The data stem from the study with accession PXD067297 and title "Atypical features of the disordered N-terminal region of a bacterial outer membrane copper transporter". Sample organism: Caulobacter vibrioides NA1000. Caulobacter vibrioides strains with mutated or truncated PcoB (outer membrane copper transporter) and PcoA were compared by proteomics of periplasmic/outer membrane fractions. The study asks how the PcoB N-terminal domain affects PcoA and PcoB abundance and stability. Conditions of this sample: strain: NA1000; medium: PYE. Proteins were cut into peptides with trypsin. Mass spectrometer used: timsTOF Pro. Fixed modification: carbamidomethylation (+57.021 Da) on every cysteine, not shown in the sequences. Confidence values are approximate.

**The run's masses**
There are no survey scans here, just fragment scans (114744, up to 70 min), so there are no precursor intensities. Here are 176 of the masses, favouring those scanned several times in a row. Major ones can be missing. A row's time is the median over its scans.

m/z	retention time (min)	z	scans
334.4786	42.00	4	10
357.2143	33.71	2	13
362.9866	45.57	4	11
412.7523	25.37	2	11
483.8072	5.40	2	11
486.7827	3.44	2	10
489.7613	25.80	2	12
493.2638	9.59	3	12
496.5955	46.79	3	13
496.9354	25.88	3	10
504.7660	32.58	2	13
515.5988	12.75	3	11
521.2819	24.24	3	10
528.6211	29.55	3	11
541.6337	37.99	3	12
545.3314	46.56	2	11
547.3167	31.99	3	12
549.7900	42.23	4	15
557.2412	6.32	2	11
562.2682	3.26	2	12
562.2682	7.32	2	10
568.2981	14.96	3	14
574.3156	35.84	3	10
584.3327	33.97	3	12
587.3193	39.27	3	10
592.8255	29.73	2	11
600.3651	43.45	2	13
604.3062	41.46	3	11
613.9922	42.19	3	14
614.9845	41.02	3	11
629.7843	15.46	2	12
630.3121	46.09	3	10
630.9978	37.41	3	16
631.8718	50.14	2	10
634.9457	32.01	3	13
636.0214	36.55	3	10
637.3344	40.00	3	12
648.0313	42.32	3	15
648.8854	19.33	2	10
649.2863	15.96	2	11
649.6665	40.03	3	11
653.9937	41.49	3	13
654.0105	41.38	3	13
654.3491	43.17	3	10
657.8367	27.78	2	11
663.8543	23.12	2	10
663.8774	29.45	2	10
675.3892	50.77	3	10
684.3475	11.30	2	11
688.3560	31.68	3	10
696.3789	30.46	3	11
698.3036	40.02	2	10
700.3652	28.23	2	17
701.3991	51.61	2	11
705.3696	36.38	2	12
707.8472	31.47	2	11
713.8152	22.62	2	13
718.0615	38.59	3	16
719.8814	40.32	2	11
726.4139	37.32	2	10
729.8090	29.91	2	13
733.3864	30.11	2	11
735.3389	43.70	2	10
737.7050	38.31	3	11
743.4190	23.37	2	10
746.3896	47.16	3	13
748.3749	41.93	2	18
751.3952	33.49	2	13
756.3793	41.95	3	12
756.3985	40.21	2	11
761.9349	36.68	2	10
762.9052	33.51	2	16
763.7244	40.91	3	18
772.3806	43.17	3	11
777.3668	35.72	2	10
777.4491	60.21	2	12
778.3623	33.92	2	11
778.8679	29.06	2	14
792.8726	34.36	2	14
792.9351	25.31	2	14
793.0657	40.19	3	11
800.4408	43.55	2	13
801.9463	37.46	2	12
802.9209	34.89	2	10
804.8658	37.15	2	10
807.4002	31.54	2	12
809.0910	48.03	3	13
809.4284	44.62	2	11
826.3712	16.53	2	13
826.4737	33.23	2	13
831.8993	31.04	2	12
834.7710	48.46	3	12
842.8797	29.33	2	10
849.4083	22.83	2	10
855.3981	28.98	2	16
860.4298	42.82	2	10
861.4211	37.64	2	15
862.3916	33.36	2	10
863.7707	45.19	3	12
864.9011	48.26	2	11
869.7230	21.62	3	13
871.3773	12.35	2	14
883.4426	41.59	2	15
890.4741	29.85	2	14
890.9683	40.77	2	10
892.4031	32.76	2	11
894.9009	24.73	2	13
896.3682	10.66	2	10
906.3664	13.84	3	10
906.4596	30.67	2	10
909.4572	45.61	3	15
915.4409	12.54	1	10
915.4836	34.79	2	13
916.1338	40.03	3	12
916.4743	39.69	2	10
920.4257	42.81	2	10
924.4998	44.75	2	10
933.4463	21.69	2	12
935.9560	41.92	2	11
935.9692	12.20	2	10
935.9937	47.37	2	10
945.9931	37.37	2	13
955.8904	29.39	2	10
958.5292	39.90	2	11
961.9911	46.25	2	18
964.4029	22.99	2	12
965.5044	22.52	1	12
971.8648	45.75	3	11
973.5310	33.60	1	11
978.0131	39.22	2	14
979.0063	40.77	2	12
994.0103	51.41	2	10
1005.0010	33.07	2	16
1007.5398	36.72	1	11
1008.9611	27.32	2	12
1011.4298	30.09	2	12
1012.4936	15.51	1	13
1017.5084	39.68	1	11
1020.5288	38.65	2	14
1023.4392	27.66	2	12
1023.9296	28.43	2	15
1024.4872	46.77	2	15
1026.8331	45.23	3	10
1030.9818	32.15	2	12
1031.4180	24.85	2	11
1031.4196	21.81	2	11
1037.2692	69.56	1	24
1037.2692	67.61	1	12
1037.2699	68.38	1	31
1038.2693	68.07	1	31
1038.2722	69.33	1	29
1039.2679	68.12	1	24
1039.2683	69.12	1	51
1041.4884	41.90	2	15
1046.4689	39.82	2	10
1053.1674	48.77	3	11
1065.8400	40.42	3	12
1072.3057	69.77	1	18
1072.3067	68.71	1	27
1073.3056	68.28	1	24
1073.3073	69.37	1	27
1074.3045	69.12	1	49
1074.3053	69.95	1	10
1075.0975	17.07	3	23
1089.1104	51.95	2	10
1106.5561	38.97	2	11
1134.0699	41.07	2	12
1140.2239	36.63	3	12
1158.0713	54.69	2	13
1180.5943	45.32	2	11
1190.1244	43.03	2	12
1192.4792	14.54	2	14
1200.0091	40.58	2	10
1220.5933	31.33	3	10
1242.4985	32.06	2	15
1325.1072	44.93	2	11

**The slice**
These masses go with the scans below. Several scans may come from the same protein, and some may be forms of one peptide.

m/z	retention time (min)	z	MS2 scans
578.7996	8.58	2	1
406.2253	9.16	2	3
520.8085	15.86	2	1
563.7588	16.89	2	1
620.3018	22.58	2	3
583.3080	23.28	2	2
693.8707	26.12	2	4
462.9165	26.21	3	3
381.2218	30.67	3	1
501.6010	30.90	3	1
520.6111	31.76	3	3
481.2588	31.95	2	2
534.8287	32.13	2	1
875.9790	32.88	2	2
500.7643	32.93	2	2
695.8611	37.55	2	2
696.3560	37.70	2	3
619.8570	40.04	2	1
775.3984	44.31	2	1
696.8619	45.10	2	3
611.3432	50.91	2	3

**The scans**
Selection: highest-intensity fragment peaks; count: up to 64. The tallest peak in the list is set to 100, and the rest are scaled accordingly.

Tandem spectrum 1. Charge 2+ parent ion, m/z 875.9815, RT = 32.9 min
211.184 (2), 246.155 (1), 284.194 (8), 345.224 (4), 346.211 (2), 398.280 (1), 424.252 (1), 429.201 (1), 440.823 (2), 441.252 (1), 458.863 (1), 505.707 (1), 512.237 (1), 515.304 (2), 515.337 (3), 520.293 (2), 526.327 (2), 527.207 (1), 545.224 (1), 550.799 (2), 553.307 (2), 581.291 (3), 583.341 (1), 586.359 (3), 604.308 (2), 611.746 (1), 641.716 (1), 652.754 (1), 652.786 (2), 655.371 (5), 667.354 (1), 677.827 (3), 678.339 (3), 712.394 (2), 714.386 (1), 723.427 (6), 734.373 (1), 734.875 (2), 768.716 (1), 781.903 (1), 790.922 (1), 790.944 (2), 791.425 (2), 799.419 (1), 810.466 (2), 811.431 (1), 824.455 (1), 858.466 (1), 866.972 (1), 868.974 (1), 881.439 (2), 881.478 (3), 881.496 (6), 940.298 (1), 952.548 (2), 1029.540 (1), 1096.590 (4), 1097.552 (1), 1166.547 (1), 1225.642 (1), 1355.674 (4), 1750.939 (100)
Fragment ions: 246.155 (y2 +AR), 345.224 (y3 +V), 515.337 (y5 +GI), 586.359 (y6 +A), 723.427 (y7 +H), 810.466 (y8 +S), 881.496 (y9 +A), 441.252 (y9++), 952.548 (y10 +A), 520.293 (y11++ +S), 1096.590 (y12 +G), 1225.642 (y13 +E), 677.827 (y14++ +E), 734.373 (y15++ +L), 790.922 (y16++ +L), 284.194 (b3 +GIL), 526.327 (b5 +LE), 655.371 (b6 +E), 712.394 (b7 +G), 799.419 (b8 +S), 604.308 (y13-H2O++), 781.903 (y16-H2O++), 866.972 (prec-H2O++), 1750.939 (prec), 429.201 (int. LEEG), 791.425 (y16++ M+1)
Assignment: GILLEEGSAASHAGIVAR
Probability: 90%
Source protein: phosphoenolpyruvate--protein phosphotransferase (ptsP, A0A0H3C823)

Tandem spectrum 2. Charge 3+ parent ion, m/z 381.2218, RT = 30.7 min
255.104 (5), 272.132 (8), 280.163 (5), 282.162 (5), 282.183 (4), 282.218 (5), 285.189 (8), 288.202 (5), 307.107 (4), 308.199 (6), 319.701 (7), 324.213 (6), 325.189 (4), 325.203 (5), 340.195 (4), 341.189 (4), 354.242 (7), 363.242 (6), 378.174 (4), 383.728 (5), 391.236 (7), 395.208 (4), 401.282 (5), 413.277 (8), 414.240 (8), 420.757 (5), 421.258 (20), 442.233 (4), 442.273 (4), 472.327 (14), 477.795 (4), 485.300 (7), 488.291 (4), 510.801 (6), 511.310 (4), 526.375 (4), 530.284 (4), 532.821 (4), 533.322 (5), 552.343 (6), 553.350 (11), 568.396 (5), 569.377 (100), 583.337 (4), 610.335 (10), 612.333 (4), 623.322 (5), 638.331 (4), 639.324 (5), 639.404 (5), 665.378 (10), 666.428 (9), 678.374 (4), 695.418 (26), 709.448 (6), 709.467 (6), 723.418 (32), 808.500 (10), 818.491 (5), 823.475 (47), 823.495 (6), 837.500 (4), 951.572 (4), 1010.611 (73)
Fragment ions: 288.202 (y2 +LR), 401.282 (y3 +L), 472.327 (y4 +A), 569.377 (y5 +P), 285.189 (y5++), 363.242 (y6++ +R), 420.757 (y7++ +D), 1010.611 (y9 +GL), 552.343 (y5-NH3), 823.475 (y7-NH3), 282.183 (int. PAL)
Assignment: MGLDRPALLR
Probability: 99%
Source protein: phosphoenolpyruvate--protein phosphotransferase (ptsP, A0A0H3C823)

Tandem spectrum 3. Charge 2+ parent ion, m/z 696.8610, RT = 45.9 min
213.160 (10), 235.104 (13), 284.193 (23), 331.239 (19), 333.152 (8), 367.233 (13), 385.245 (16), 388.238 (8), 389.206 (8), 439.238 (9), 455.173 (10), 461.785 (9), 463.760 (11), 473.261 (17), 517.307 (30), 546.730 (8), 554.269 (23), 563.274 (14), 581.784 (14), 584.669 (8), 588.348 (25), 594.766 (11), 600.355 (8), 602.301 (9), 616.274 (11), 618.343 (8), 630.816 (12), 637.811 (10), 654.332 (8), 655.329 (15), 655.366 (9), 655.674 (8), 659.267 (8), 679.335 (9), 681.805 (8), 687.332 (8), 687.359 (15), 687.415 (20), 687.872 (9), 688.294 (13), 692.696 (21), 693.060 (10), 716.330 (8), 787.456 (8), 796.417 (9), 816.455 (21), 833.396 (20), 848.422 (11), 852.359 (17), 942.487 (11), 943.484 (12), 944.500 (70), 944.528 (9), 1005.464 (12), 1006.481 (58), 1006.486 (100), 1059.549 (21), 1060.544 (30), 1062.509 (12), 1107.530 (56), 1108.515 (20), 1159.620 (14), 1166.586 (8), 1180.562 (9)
Fragment ions: 331.239 (y3 +ALK), 517.307 (y4 +W), 588.348 (y5 +A), 687.415 (y6 +V), 816.455 (y7 +E), 944.528 (y8 +Q), 1059.549 (y9 +D), 235.104 (b2 +SF), 1062.509 (b9), 463.760 (y8-H2O++), 688.294 (b6-H2O)
Assignment: SFVDQEVAWALK
Probability: 99%
Source protein: phosphoenolpyruvate--protein phosphotransferase (ptsP, A0A0H3C823)

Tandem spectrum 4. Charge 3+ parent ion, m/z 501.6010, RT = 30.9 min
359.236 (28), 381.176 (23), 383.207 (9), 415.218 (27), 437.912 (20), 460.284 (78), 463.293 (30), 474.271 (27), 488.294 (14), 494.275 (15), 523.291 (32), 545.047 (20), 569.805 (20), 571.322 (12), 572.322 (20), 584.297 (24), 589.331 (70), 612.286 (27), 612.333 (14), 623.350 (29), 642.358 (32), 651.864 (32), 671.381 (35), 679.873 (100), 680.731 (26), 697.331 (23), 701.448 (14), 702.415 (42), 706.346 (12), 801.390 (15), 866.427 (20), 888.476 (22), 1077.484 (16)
Fragment ions: 359.236 (y3 +LAR), 460.284 (y4 +T), 589.331 (y5 +E), 702.415 (y6 +I), 888.476 (y8 +GE), 679.873 (y13++), 801.390 (b9), 571.322 (y5-H2O), 642.358 (y12-H2O++), 415.218 (int. ETLA)
Assignment: GSGGSLRGEIETLAR
Probability: 90%
Source protein: phosphoenolpyruvate--protein phosphotransferase (ptsP, A0A0H3C823)

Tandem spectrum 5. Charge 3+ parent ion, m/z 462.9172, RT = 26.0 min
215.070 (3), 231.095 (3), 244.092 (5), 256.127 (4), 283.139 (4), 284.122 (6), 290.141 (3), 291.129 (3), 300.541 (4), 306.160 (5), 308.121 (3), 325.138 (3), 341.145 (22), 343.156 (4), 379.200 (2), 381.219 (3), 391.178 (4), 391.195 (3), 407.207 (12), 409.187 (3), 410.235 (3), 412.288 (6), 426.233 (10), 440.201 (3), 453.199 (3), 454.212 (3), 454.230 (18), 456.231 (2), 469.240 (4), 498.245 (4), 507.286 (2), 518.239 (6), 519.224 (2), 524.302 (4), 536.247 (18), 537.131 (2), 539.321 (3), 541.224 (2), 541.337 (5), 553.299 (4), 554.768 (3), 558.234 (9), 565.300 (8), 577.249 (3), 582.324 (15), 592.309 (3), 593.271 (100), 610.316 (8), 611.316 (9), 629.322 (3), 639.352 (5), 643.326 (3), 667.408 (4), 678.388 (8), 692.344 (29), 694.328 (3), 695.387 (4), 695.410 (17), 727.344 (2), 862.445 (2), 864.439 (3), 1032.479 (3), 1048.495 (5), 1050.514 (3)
Fragment ions: 306.160 (y2 +MR), 407.207 (y3 +T), 536.247 (y4 +E), 593.271 (y5 +G), 692.344 (y6 +V), 862.445 (y8 +GL), 1048.495 (y10 +GE), 582.324 (b6), 695.410 (b7 +L), 518.239 (y4-H2O), 519.224 (y4-NH3), 507.286 (b5-H2O), 565.300 (b6-NH3), 678.388 (b7-NH3), 244.092 (int. GEG), 284.122 (int. PGE), 341.145 (int. PGEG), 454.230 (int. PGEGL), 553.299 (int. PGEGLV)
Assignment: LKPGEGLVGETMR
Probability: 99%
Source protein: phosphoenolpyruvate--protein phosphotransferase (ptsP, A0A0H3C823)

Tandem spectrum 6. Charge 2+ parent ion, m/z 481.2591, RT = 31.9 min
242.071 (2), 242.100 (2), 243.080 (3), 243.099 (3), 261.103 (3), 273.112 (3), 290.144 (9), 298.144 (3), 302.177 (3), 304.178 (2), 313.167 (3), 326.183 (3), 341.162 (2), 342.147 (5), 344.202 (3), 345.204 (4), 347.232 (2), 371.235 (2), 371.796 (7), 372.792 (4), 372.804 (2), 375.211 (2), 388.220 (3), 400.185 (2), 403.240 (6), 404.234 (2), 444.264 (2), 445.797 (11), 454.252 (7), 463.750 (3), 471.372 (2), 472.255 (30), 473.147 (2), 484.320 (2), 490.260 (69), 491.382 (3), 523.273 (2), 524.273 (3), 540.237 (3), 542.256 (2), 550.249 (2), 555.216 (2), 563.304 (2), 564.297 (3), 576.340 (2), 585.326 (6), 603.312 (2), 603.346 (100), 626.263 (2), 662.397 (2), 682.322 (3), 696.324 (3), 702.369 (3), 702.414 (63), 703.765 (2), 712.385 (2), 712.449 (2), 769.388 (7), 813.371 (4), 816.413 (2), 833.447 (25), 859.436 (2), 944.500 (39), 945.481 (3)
Fragment ions: 290.144 (y2 +DR), 490.260 (y4 +SL), 603.346 (y5 +L), 302.177 (y5++), 702.414 (y6 +V), 833.447 (y7 +M), 472.255 (b4), 585.326 (y5-H2O), 816.413 (y7-NH3), 242.100 (b2-H2O), 243.080 (b2-NH3), 341.162 (b3-H2O), 342.147 (b3-NH3), 454.252 (b4-H2O), 542.256 (b5-NH3), 769.388 (b7-H2O), 444.264 (a4), 344.202 (int. MVL)
Assignment: QMVLSLDR
Probability: 99%
Source protein: phosphoenolpyruvate--protein phosphotransferase (ptsP, A0A0H3C823)

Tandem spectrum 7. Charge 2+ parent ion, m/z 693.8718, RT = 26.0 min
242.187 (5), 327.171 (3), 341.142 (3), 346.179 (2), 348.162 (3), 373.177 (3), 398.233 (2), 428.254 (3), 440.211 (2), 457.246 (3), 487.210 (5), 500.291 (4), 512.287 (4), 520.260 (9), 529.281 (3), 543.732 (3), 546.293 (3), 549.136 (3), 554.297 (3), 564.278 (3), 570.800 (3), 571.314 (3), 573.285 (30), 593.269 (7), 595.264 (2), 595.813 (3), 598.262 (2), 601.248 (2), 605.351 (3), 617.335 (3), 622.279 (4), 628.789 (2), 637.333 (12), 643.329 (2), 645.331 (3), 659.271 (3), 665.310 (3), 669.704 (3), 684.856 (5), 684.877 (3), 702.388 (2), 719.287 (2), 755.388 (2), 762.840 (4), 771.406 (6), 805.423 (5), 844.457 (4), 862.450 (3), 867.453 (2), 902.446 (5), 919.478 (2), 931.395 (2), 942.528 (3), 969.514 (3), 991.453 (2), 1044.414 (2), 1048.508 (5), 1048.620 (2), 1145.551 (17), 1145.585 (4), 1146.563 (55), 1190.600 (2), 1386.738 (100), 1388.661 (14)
The same neutral mass as scan 5, at another charge and at about the same time. The peaks in common include scan 5's y5, y8 and y10.
Fragment ions: 593.269 (y5), 805.423 (y7 +LV), 862.450 (y8 +G), 1048.508 (y10 +GE), 1145.551 (y11 +P), 573.285 (y11++), 637.333 (y12++ +K), 242.187 (b2 +LK), 564.278 (y11-H2O++), 684.877 (prec-H2O++), 1386.738 (prec)
Assignment: LKPGEGLVGETMR
Probability: 99%
Source protein: phosphoenolpyruvate--protein phosphotransferase (ptsP, A0A0H3C823)

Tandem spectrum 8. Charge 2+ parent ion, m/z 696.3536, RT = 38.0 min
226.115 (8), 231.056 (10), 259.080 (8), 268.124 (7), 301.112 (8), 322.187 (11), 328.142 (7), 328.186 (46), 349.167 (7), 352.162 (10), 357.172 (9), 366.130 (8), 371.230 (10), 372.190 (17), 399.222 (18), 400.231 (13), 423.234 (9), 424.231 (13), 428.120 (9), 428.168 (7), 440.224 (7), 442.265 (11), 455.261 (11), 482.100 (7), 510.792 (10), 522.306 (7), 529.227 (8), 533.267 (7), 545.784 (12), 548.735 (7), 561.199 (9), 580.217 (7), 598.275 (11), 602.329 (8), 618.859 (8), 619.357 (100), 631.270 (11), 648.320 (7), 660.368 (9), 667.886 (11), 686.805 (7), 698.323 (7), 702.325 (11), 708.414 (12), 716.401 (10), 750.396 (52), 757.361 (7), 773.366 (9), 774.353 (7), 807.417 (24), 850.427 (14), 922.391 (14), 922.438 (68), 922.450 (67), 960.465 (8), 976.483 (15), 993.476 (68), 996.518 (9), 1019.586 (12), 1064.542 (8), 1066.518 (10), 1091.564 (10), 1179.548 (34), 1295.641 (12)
Fragment ions: 322.187 (y2 +FR), 423.234 (y3 +T), 522.306 (y4 +V), 619.357 (y5 +P), 750.396 (y6 +M), 807.417 (y7 +G), 922.450 (y8 +N[+0.9840]), 993.476 (y9 +A), 1179.548 (y11 +DA), 328.186 (b3 +VLD), 399.222 (b4 +A), 602.329 (y5-NH3), 371.230 (a4)
Assignment: VLDAAN[+0.9840]GMPVTFR
Probability: 99%
Source protein: phosphoenolpyruvate--protein phosphotransferase (ptsP, A0A0H3C823)

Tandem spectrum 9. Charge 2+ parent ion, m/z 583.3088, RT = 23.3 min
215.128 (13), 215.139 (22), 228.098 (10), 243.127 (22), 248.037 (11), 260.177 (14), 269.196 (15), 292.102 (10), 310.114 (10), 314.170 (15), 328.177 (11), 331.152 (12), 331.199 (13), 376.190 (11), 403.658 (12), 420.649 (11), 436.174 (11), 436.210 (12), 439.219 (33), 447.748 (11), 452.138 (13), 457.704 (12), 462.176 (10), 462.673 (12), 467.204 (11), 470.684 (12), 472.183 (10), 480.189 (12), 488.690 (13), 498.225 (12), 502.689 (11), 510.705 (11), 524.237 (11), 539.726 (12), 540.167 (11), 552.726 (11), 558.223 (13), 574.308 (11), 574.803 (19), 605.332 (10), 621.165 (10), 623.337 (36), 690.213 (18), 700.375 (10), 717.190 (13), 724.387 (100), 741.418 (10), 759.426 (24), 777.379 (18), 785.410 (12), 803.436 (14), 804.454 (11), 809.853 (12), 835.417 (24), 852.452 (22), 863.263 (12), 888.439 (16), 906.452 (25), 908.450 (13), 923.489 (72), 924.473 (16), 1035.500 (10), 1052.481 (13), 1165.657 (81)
Fragment ions: 439.219 (y3 +YEK), 623.337 (y5 +AL), 724.387 (y6 +T), 852.452 (y7 +Q), 923.489 (y8 +A), 314.170 (b3 +LEA), 605.332 (y5-H2O), 835.417 (y7-NH3), 906.452 (y8-NH3), 1035.500 (y9-NH3), 215.139 (a2), 574.308 (prec-H2O++), 574.803 (prec-NH3++)
Assignment: LEAQTALYEK
Probability: 99%
Source protein: phosphoenolpyruvate--protein phosphotransferase (ptsP, A0A0H3C823)

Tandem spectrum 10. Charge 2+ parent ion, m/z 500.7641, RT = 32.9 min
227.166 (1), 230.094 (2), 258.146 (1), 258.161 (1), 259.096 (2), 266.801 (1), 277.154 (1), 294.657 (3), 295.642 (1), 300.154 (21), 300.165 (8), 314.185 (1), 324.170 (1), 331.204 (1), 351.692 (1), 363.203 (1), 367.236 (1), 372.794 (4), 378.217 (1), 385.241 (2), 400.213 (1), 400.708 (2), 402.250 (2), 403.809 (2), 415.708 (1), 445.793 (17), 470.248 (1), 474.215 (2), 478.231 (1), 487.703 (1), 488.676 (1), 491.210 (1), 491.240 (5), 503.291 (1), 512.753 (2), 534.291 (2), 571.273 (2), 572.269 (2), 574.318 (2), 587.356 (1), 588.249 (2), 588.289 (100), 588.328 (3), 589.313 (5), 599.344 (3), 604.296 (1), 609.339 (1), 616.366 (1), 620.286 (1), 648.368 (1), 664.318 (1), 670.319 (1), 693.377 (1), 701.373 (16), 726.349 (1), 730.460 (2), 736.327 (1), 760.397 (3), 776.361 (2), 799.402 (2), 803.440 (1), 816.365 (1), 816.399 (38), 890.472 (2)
Fragment ions: 331.204 (y3 +VGR), 491.240 (y4 +C), 588.289 (y5 +P), 701.373 (y6 +I), 816.399 (y7 +D), 300.154 (b3 +ALD), 670.319 (b6 +IPC), 314.185 (y3-NH3), 474.215 (y4-NH3)
Assignment: ALDIPCVGR
Probability: 99%
Source protein: phosphoenolpyruvate--protein phosphotransferase (ptsP, A0A0H3C823)

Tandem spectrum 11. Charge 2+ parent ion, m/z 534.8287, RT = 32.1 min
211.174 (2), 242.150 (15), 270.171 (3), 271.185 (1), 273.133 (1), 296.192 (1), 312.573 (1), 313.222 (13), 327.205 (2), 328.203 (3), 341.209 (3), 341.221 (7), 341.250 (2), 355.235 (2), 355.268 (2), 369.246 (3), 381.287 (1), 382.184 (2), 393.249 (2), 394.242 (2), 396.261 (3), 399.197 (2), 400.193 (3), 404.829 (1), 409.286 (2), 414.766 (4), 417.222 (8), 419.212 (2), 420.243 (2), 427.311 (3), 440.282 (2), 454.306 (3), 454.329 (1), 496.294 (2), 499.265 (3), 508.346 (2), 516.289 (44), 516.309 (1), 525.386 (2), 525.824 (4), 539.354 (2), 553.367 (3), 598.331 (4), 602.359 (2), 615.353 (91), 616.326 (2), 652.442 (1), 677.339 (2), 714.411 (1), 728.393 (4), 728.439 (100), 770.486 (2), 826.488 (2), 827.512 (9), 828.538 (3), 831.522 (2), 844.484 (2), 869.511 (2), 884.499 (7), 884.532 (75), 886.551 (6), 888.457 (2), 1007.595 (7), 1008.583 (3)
Fragment ions: 417.222 (y3 +QNR), 516.289 (y4 +V), 615.353 (y5 +V), 728.439 (y6 +L), 827.512 (y7 +V), 884.532 (y8 +G), 242.150 (b3 +AIG), 341.221 (b4 +V), 454.306 (b5 +L), 553.367 (b6 +V), 652.442 (b7 +V), 400.193 (y3-NH3), 499.265 (y4-NH3), 598.331 (y5-NH3), 313.222 (a4), 525.824 (prec-H2O++), 327.205 (int. VVQ)
Assignment: AIGVLVVQNR
Probability: 99%
Source protein: phosphoenolpyruvate--protein phosphotransferase (ptsP, A0A0H3C823)

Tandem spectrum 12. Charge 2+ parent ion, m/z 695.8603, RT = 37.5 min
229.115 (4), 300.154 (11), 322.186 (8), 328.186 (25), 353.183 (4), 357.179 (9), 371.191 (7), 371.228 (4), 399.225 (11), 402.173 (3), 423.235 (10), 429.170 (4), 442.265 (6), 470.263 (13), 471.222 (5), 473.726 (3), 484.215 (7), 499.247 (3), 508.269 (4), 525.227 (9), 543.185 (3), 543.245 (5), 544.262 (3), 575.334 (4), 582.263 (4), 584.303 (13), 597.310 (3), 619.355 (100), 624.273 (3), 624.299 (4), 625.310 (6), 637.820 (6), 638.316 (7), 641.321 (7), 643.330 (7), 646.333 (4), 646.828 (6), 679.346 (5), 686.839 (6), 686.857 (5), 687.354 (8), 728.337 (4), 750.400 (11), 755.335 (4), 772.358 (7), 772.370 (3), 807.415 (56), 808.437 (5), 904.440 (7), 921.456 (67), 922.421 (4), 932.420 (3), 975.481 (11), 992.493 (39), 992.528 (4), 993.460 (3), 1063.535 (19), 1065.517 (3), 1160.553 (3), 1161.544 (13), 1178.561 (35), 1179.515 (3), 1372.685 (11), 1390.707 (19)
Compared with scan 8, this peptide measures about 0.99 Da lighter. Recurring here: that scan's b3, b4, y2, y3, y5, y6 and y7. Shifted by that mass: that scan's y8 to 921.456, y9 to 992.493, y11 to 1178.561.
Fragment ions: 322.186 (y2 +FR), 423.235 (y3 +T), 619.355 (y5 +PV), 750.400 (y6 +M), 807.415 (y7 +G), 921.456 (y8 +N), 992.493 (y9 +A), 1063.535 (y10 +A), 1178.561 (y11 +D), 646.333 (y12++ +L), 328.186 (b3 +VLD), 399.225 (b4 +A), 470.263 (b5 +A), 584.303 (b6 +N), 641.321 (b7 +G), 772.370 (b8 +M), 904.440 (y8-NH3), 975.481 (y9-NH3), 1160.553 (y11-H2O), 1161.544 (y11-NH3), 637.820 (y12-NH3++), 624.299 (b7-NH3), 755.335 (b8-NH3), 371.228 (a4), 442.265 (a5), 686.857 (prec-H2O++), 687.354 (prec-NH3++), 1390.707 (prec), 300.154 (int. LDA), 371.191 (int. LDAA)
Assignment: VLDAANGMPVTFR
Probability: 99%
Source protein: phosphoenolpyruvate--protein phosphotransferase (ptsP, A0A0H3C823)

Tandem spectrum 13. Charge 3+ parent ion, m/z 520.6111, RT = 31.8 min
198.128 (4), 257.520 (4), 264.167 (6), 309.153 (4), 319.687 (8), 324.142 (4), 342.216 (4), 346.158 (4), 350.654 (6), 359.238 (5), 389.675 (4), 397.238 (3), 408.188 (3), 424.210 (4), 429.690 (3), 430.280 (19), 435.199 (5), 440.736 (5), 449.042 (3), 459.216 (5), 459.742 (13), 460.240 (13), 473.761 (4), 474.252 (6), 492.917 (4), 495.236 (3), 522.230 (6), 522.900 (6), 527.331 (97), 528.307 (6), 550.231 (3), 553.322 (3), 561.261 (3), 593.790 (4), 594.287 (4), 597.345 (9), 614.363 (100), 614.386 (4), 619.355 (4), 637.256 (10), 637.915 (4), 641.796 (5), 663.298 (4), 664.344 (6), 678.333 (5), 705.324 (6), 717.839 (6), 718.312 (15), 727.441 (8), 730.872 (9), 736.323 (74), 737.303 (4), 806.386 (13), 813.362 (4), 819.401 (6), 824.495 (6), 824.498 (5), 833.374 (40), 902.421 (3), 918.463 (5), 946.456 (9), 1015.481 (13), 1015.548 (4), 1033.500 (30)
Fragment ions: 359.238 (y3 +ALR), 430.280 (y4 +A), 527.331 (y5 +P), 264.167 (y5++), 614.363 (y6 +S), 727.441 (y7 +L), 824.498 (y8 +P), 730.872 (y13++), 736.323 (b6), 833.374 (b7 +P), 946.456 (b8 +L), 1033.500 (b9 +S), 342.216 (y3-NH3), 718.312 (b6-H2O), 408.188 (b7-H2O++), 1015.481 (b9-H2O), 918.463 (a8), 435.199 (int. DRY), 522.230 (int. SDRY)
Assignment: VSDRYDPLSPAALR
Probability: 99%
Source protein: phosphoenolpyruvate--protein phosphotransferase (ptsP, A0A0H3C823)

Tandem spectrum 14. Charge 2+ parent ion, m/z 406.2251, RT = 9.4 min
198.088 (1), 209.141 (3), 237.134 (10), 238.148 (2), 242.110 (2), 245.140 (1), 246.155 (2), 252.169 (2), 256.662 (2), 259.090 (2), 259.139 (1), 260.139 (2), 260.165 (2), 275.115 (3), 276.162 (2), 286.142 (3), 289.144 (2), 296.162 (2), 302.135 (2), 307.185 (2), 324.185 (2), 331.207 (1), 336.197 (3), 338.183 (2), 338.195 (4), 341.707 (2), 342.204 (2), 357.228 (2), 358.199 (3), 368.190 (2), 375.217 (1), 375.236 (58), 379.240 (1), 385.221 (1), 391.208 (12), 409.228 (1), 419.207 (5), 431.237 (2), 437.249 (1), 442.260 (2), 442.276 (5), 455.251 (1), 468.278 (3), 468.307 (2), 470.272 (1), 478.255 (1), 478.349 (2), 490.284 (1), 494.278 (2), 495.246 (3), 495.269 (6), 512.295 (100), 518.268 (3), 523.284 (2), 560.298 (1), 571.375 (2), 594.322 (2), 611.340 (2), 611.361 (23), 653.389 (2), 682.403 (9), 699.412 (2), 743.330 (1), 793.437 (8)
Fragment ions: 276.162 (y2 +TR), 375.236 (y3 +V), 512.295 (y4 +H), 611.361 (y5 +V), 682.403 (y6 +A), 341.707 (y6++), 259.139 (y2-NH3), 357.228 (y3-H2O), 494.278 (y4-H2O), 495.269 (y4-NH3), 419.207 (b4-H2O), 518.268 (b5-H2O), 209.141 (int. VH-CO), 237.134 (int. VH), 338.183 (int. HVT), 437.249 (int. VHVT)
Assignment: EAVHVTR
Probability: 99%
Source protein: phosphoenolpyruvate--protein phosphotransferase (ptsP, A0A0H3C823)

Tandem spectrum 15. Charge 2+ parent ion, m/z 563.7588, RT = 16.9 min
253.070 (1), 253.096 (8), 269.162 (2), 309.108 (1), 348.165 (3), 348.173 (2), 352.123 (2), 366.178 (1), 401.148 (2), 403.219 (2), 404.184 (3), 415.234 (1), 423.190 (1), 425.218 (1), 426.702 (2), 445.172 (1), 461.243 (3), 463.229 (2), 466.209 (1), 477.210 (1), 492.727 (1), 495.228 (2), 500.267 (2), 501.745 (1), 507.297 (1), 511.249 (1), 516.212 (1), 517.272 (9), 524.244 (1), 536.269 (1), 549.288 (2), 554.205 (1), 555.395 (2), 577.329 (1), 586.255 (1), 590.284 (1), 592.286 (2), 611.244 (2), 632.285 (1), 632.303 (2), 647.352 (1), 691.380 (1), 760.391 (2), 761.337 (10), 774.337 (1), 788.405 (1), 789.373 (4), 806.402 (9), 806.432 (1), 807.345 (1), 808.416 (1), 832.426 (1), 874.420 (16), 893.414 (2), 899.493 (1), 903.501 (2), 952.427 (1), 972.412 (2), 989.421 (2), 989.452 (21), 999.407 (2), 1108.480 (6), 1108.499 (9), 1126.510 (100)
Fragment ions: 404.184 (y3 +NDR), 517.272 (y4 +L), 632.303 (y5 +D), 761.337 (y6 +E), 874.420 (y7 +L), 989.452 (y8 +D), 253.096 (b2 +HD), 366.178 (b3 +L), 495.228 (b4 +E), 972.412 (y8-NH3), 348.165 (b3-H2O), 477.210 (b4-H2O), 1126.510 (prec)
Assignment: HDLEDLNDR
Probability: 99%
Source protein: phosphoenolpyruvate--protein phosphotransferase (ptsP, A0A0H3C823)

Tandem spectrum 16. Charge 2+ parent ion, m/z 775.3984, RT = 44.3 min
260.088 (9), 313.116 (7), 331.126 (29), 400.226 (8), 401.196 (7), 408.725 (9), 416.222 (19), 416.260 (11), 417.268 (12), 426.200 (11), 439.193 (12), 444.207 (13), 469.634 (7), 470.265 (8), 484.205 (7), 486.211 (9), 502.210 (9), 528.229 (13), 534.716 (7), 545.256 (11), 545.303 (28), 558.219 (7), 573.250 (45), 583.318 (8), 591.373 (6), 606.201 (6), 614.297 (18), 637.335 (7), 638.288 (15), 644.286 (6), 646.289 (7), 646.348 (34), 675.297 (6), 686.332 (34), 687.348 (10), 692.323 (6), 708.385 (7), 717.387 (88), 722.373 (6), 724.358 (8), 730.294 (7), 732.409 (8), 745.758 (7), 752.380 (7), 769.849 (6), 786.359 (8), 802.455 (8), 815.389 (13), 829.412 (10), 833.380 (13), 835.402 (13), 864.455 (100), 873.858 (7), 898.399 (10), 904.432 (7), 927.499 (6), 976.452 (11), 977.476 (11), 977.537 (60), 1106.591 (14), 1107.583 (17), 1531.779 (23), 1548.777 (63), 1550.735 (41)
Fragment ions: 416.260 (y4), 545.303 (y5 +E), 646.348 (y6 +T), 717.387 (y7 +A), 864.455 (y8 +F), 977.537 (y9 +L), 1106.591 (y10 +E), 331.126 (b4), 444.207 (b5 +L), 573.250 (b6 +E), 686.332 (b7 +L), 904.432 (b9 +FA), 313.116 (b4-H2O), 426.200 (b5-H2O), 815.389 (b8-H2O), 545.256 (a6), 260.088 (int. SGD)
Assignment: ASGDLELFATEGLAR
Probability: 99%
Source protein: phosphoenolpyruvate--protein phosphotransferase (ptsP, A0A0H3C823)

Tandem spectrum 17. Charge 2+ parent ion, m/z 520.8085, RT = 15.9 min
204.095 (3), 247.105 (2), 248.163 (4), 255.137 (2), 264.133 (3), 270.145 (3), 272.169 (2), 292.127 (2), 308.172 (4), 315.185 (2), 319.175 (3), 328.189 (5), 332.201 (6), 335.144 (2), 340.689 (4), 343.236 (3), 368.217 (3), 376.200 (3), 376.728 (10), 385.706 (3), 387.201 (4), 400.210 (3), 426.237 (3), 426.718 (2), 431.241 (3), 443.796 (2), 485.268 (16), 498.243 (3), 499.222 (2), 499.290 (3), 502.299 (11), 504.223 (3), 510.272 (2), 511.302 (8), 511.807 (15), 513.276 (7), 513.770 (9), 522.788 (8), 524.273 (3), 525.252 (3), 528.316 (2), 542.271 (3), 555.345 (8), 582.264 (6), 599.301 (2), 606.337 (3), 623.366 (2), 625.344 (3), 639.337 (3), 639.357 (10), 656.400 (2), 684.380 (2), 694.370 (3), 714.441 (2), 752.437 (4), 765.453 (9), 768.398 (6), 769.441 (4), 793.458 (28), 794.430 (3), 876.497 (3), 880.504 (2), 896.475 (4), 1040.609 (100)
Fragment ions: 248.163 (y2 +TK), 555.345 (y5 +PPI), 656.400 (y6 +T), 340.689 (b6++), 793.458 (b7 +I), 343.236 (y3-H2O), 876.497 (b8-H2O), 511.807 (prec-H2O++), 1040.609 (prec)
Assignment: LRDTPPITK
Probability: 95%
Source protein: phosphoenolpyruvate--protein phosphotransferase (ptsP, A0A0H3C823)

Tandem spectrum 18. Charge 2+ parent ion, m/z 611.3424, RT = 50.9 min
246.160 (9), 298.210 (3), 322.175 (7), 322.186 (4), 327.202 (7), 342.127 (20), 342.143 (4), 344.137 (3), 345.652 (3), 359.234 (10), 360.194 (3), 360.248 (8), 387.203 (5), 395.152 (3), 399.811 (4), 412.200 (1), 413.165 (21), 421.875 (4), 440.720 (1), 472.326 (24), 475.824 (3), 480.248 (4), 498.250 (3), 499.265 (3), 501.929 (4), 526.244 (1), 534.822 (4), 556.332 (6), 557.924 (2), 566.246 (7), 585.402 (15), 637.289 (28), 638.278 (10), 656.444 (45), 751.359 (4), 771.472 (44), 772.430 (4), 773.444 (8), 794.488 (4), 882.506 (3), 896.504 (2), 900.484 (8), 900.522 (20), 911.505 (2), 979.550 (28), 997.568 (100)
Fragment ions: 246.160 (y2 +AR), 359.234 (y3 +I), 472.326 (y4 +L), 585.402 (y5 +I), 656.444 (y6 +A), 771.472 (y7 +D), 900.522 (y8 +E), 997.568 (y9 +P), 322.175 (b3 +[-17.0265]-QLP), 566.246 (b5 +ED), 637.289 (b6 +A), 882.506 (y8-H2O), 979.550 (y9-H2O), 342.127 (int. PED), 413.165 (int. PEDA)
Assignment: [-17.0265]-QLPEDAILIAR
Probability: 99%
Source protein: phosphoenolpyruvate--protein phosphotransferase (ptsP, A0A0H3C823)

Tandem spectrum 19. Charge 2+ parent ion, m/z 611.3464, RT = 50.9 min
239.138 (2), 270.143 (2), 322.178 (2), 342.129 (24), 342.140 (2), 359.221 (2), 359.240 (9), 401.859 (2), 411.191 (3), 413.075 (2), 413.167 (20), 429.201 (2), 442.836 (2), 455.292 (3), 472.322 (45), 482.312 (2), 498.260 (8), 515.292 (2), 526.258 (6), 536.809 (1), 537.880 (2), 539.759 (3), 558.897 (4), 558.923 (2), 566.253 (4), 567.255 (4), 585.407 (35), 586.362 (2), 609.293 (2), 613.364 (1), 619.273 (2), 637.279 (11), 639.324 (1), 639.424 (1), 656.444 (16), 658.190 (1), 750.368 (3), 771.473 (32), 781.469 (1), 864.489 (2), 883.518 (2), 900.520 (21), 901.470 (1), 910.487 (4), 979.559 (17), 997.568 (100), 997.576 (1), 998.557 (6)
Same precursor as scan 18 and at about the same time. Recurring here: scan 18's b6, y3, y4, y5, y6, y7, y8 and y9.
Fragment ions: 359.240 (y3 +IAR), 472.322 (y4 +L), 585.407 (y5 +I), 656.444 (y6 +A), 771.473 (y7 +D), 900.520 (y8 +E), 997.568 (y9 +P), 322.178 (b3 +[-17.0265]-QLP), 566.253 (b5 +ED), 637.279 (b6 +A), 750.368 (b7 +I), 455.292 (y4-NH3), 639.424 (y6-NH3), 979.559 (y9-H2O), 619.273 (b6-H2O), 609.293 (a6), 342.129 (int. PED), 413.167 (int. PEDA), 429.201 (int. EDAI)
Assignment: [-17.0265]-QLPEDAILIAR
Probability: 99%
Source protein: phosphoenolpyruvate--protein phosphotransferase (ptsP, A0A0H3C823)

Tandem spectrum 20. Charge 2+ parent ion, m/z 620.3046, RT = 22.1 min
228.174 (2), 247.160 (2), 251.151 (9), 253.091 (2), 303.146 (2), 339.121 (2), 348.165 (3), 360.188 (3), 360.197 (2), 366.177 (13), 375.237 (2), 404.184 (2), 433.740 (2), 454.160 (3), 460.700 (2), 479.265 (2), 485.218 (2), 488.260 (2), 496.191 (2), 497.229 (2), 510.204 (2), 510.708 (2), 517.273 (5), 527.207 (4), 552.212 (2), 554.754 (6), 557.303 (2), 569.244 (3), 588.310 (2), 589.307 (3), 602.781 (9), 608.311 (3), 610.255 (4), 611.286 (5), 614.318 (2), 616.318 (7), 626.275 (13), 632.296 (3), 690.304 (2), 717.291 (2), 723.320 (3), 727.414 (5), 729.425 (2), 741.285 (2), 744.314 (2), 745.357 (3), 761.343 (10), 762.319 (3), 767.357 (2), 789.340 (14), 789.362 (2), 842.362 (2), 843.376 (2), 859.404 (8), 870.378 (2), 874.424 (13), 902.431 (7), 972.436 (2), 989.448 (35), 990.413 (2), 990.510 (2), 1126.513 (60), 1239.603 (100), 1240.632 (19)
Compared with scan 15, the neutral mass is about 113.09 Da heavier. The peaks in common include scan 15's y3, y4, y5, y6, y7 and y8. Moved by the same mass: scan 15's b2 to 366.177 (b3 here), b3 to 479.265 (b4 here), b4 to 608.311 (b5 here).
Fragment ions: 404.184 (y3 +NDR), 517.273 (y4 +L), 632.296 (y5 +D), 761.343 (y6 +E), 874.424 (y7 +L), 989.448 (y8 +D), 1126.513 (y9 +H), 251.151 (b2 +LH), 366.177 (b3 +D), 479.265 (b4 +L), 608.311 (b5 +E), 723.320 (b6 +D), 744.314 (y6-NH3), 972.436 (y8-NH3), 554.754 (y9-H2O++), 348.165 (b3-H2O), 611.286 (prec-H2O++), 1239.603 (prec)
Assignment: LHDLEDLNDR
Probability: 99%
Source protein: phosphoenolpyruvate--protein phosphotransferase (ptsP, A0A0H3C823)

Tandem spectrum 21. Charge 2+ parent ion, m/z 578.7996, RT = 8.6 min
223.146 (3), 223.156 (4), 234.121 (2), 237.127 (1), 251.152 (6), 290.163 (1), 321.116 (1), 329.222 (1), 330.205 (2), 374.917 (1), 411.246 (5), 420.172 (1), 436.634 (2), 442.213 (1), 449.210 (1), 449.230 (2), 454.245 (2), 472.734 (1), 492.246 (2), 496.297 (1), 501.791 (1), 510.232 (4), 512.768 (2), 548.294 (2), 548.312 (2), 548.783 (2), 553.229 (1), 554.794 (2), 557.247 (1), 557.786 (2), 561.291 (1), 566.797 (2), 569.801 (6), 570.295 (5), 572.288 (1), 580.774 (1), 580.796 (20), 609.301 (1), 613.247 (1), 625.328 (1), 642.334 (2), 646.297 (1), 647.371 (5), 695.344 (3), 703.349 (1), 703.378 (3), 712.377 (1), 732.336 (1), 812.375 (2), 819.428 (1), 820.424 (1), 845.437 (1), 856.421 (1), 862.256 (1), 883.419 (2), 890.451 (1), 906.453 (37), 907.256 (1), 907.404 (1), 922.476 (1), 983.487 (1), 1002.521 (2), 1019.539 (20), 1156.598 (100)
Fragment ions: 411.246 (y3 +HVR), 548.312 (y4 +H), 647.371 (y5 +V), 819.428 (y7 +GD), 906.453 (y8 +S), 1019.539 (y9 +L), 251.152 (b2 +HL), 510.232 (b5 +SGD), 609.301 (b6 +V), 883.419 (b8 +HH), 442.213 (b8++), 1002.521 (y9-NH3), 223.156 (a2), 569.801 (prec-H2O++), 570.295 (prec-NH3++), 1156.598 (prec)
Assignment: HLSGDVHHVR
Probability: 99%
Source protein: phosphoenolpyruvate--protein phosphotransferase (ptsP, A0A0H3C823)

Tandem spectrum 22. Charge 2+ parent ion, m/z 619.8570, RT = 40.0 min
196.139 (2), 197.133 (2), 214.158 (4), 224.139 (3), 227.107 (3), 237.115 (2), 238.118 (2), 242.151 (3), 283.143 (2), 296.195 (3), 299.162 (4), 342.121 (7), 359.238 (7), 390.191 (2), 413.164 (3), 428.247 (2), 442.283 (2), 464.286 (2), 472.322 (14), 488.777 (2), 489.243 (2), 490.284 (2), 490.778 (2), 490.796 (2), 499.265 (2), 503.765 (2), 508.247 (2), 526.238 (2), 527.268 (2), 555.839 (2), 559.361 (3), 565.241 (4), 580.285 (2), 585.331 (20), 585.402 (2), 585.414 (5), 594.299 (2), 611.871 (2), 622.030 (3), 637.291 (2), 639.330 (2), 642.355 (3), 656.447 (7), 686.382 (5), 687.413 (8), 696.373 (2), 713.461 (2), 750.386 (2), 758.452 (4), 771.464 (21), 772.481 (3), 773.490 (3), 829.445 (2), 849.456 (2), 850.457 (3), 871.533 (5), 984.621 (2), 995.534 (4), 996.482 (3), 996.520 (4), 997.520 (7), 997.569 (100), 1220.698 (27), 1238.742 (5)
Relative to scan 19, this peptide measures about 17.02 Da heavier. The peaks in common include scan 19's y3, y4, y5, y6, y7 and y9.
Fragment ions: 359.238 (y3 +IAR), 472.322 (y4 +L), 585.402 (y5 +I), 656.447 (y6 +A), 771.464 (y7 +D), 997.569 (y9 +PE), 555.839 (y10++ +L), 242.151 (b2 +QL), 490.284 (y9-H2O++), 490.778 (y9-NH3++), 224.139 (b2-H2O), 637.291 (b6-NH3), 214.158 (a2), 413.164 (int. PEDA), 639.330 (int. PEDAIL)
Assignment: QLPEDAILIAR
Probability: 99%
Source protein: phosphoenolpyruvate--protein phosphotransferase (ptsP, A0A0H3C823)

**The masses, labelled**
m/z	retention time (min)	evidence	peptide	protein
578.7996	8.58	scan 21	HLSGDVHHVR	ptsP
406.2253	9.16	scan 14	EAVHVTR	ptsP
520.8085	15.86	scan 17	LRDTPPITK	ptsP
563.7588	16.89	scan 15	HDLEDLNDR	ptsP
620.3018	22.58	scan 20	LHDLEDLNDR	ptsP
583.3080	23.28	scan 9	LEAQTALYEK	ptsP
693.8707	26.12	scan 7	LKPGEGLVGETMR	ptsP
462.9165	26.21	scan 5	LKPGEGLVGETMR	ptsP
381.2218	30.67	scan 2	MGLDRPALLR	ptsP
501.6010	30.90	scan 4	GSGGSLRGEIETLAR	ptsP
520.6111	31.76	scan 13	VSDRYDPLSPAALR	ptsP
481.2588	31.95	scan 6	QMVLSLDR	ptsP
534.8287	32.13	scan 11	AIGVLVVQNR	ptsP
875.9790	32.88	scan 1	GILLEEGSAASHAGIVAR	ptsP
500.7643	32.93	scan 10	ALDIPCVGR	ptsP
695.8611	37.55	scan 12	VLDAANGMPVTFR	ptsP
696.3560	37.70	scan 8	VLDAAN[+0.9840]GMPVTFR	ptsP
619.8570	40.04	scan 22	QLPEDAILIAR	ptsP
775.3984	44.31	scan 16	ASGDLELFATEGLAR	ptsP
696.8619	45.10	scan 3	SFVDQEVAWALK	ptsP
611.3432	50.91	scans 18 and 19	[-17.0265]-QLPEDAILIAR	ptsP

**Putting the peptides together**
- Scans 1, 2, 3, 4, 5, 6, 7, 8, 9, 10, 11, 12, 13, 14, 15, 16, 17, 18, 19, 20, 21 and 22: 18 peptides of phosphoenolpyruvate--protein phosphotransferase (ptsP, A0A0H3C823). These scans cover residues 55-89, 130-139, 307-316, 320-340, 357-383, 435-443, 489-511, 541-550, 583-594, 649-662, 714-721 and 734-748 of its 754 residues.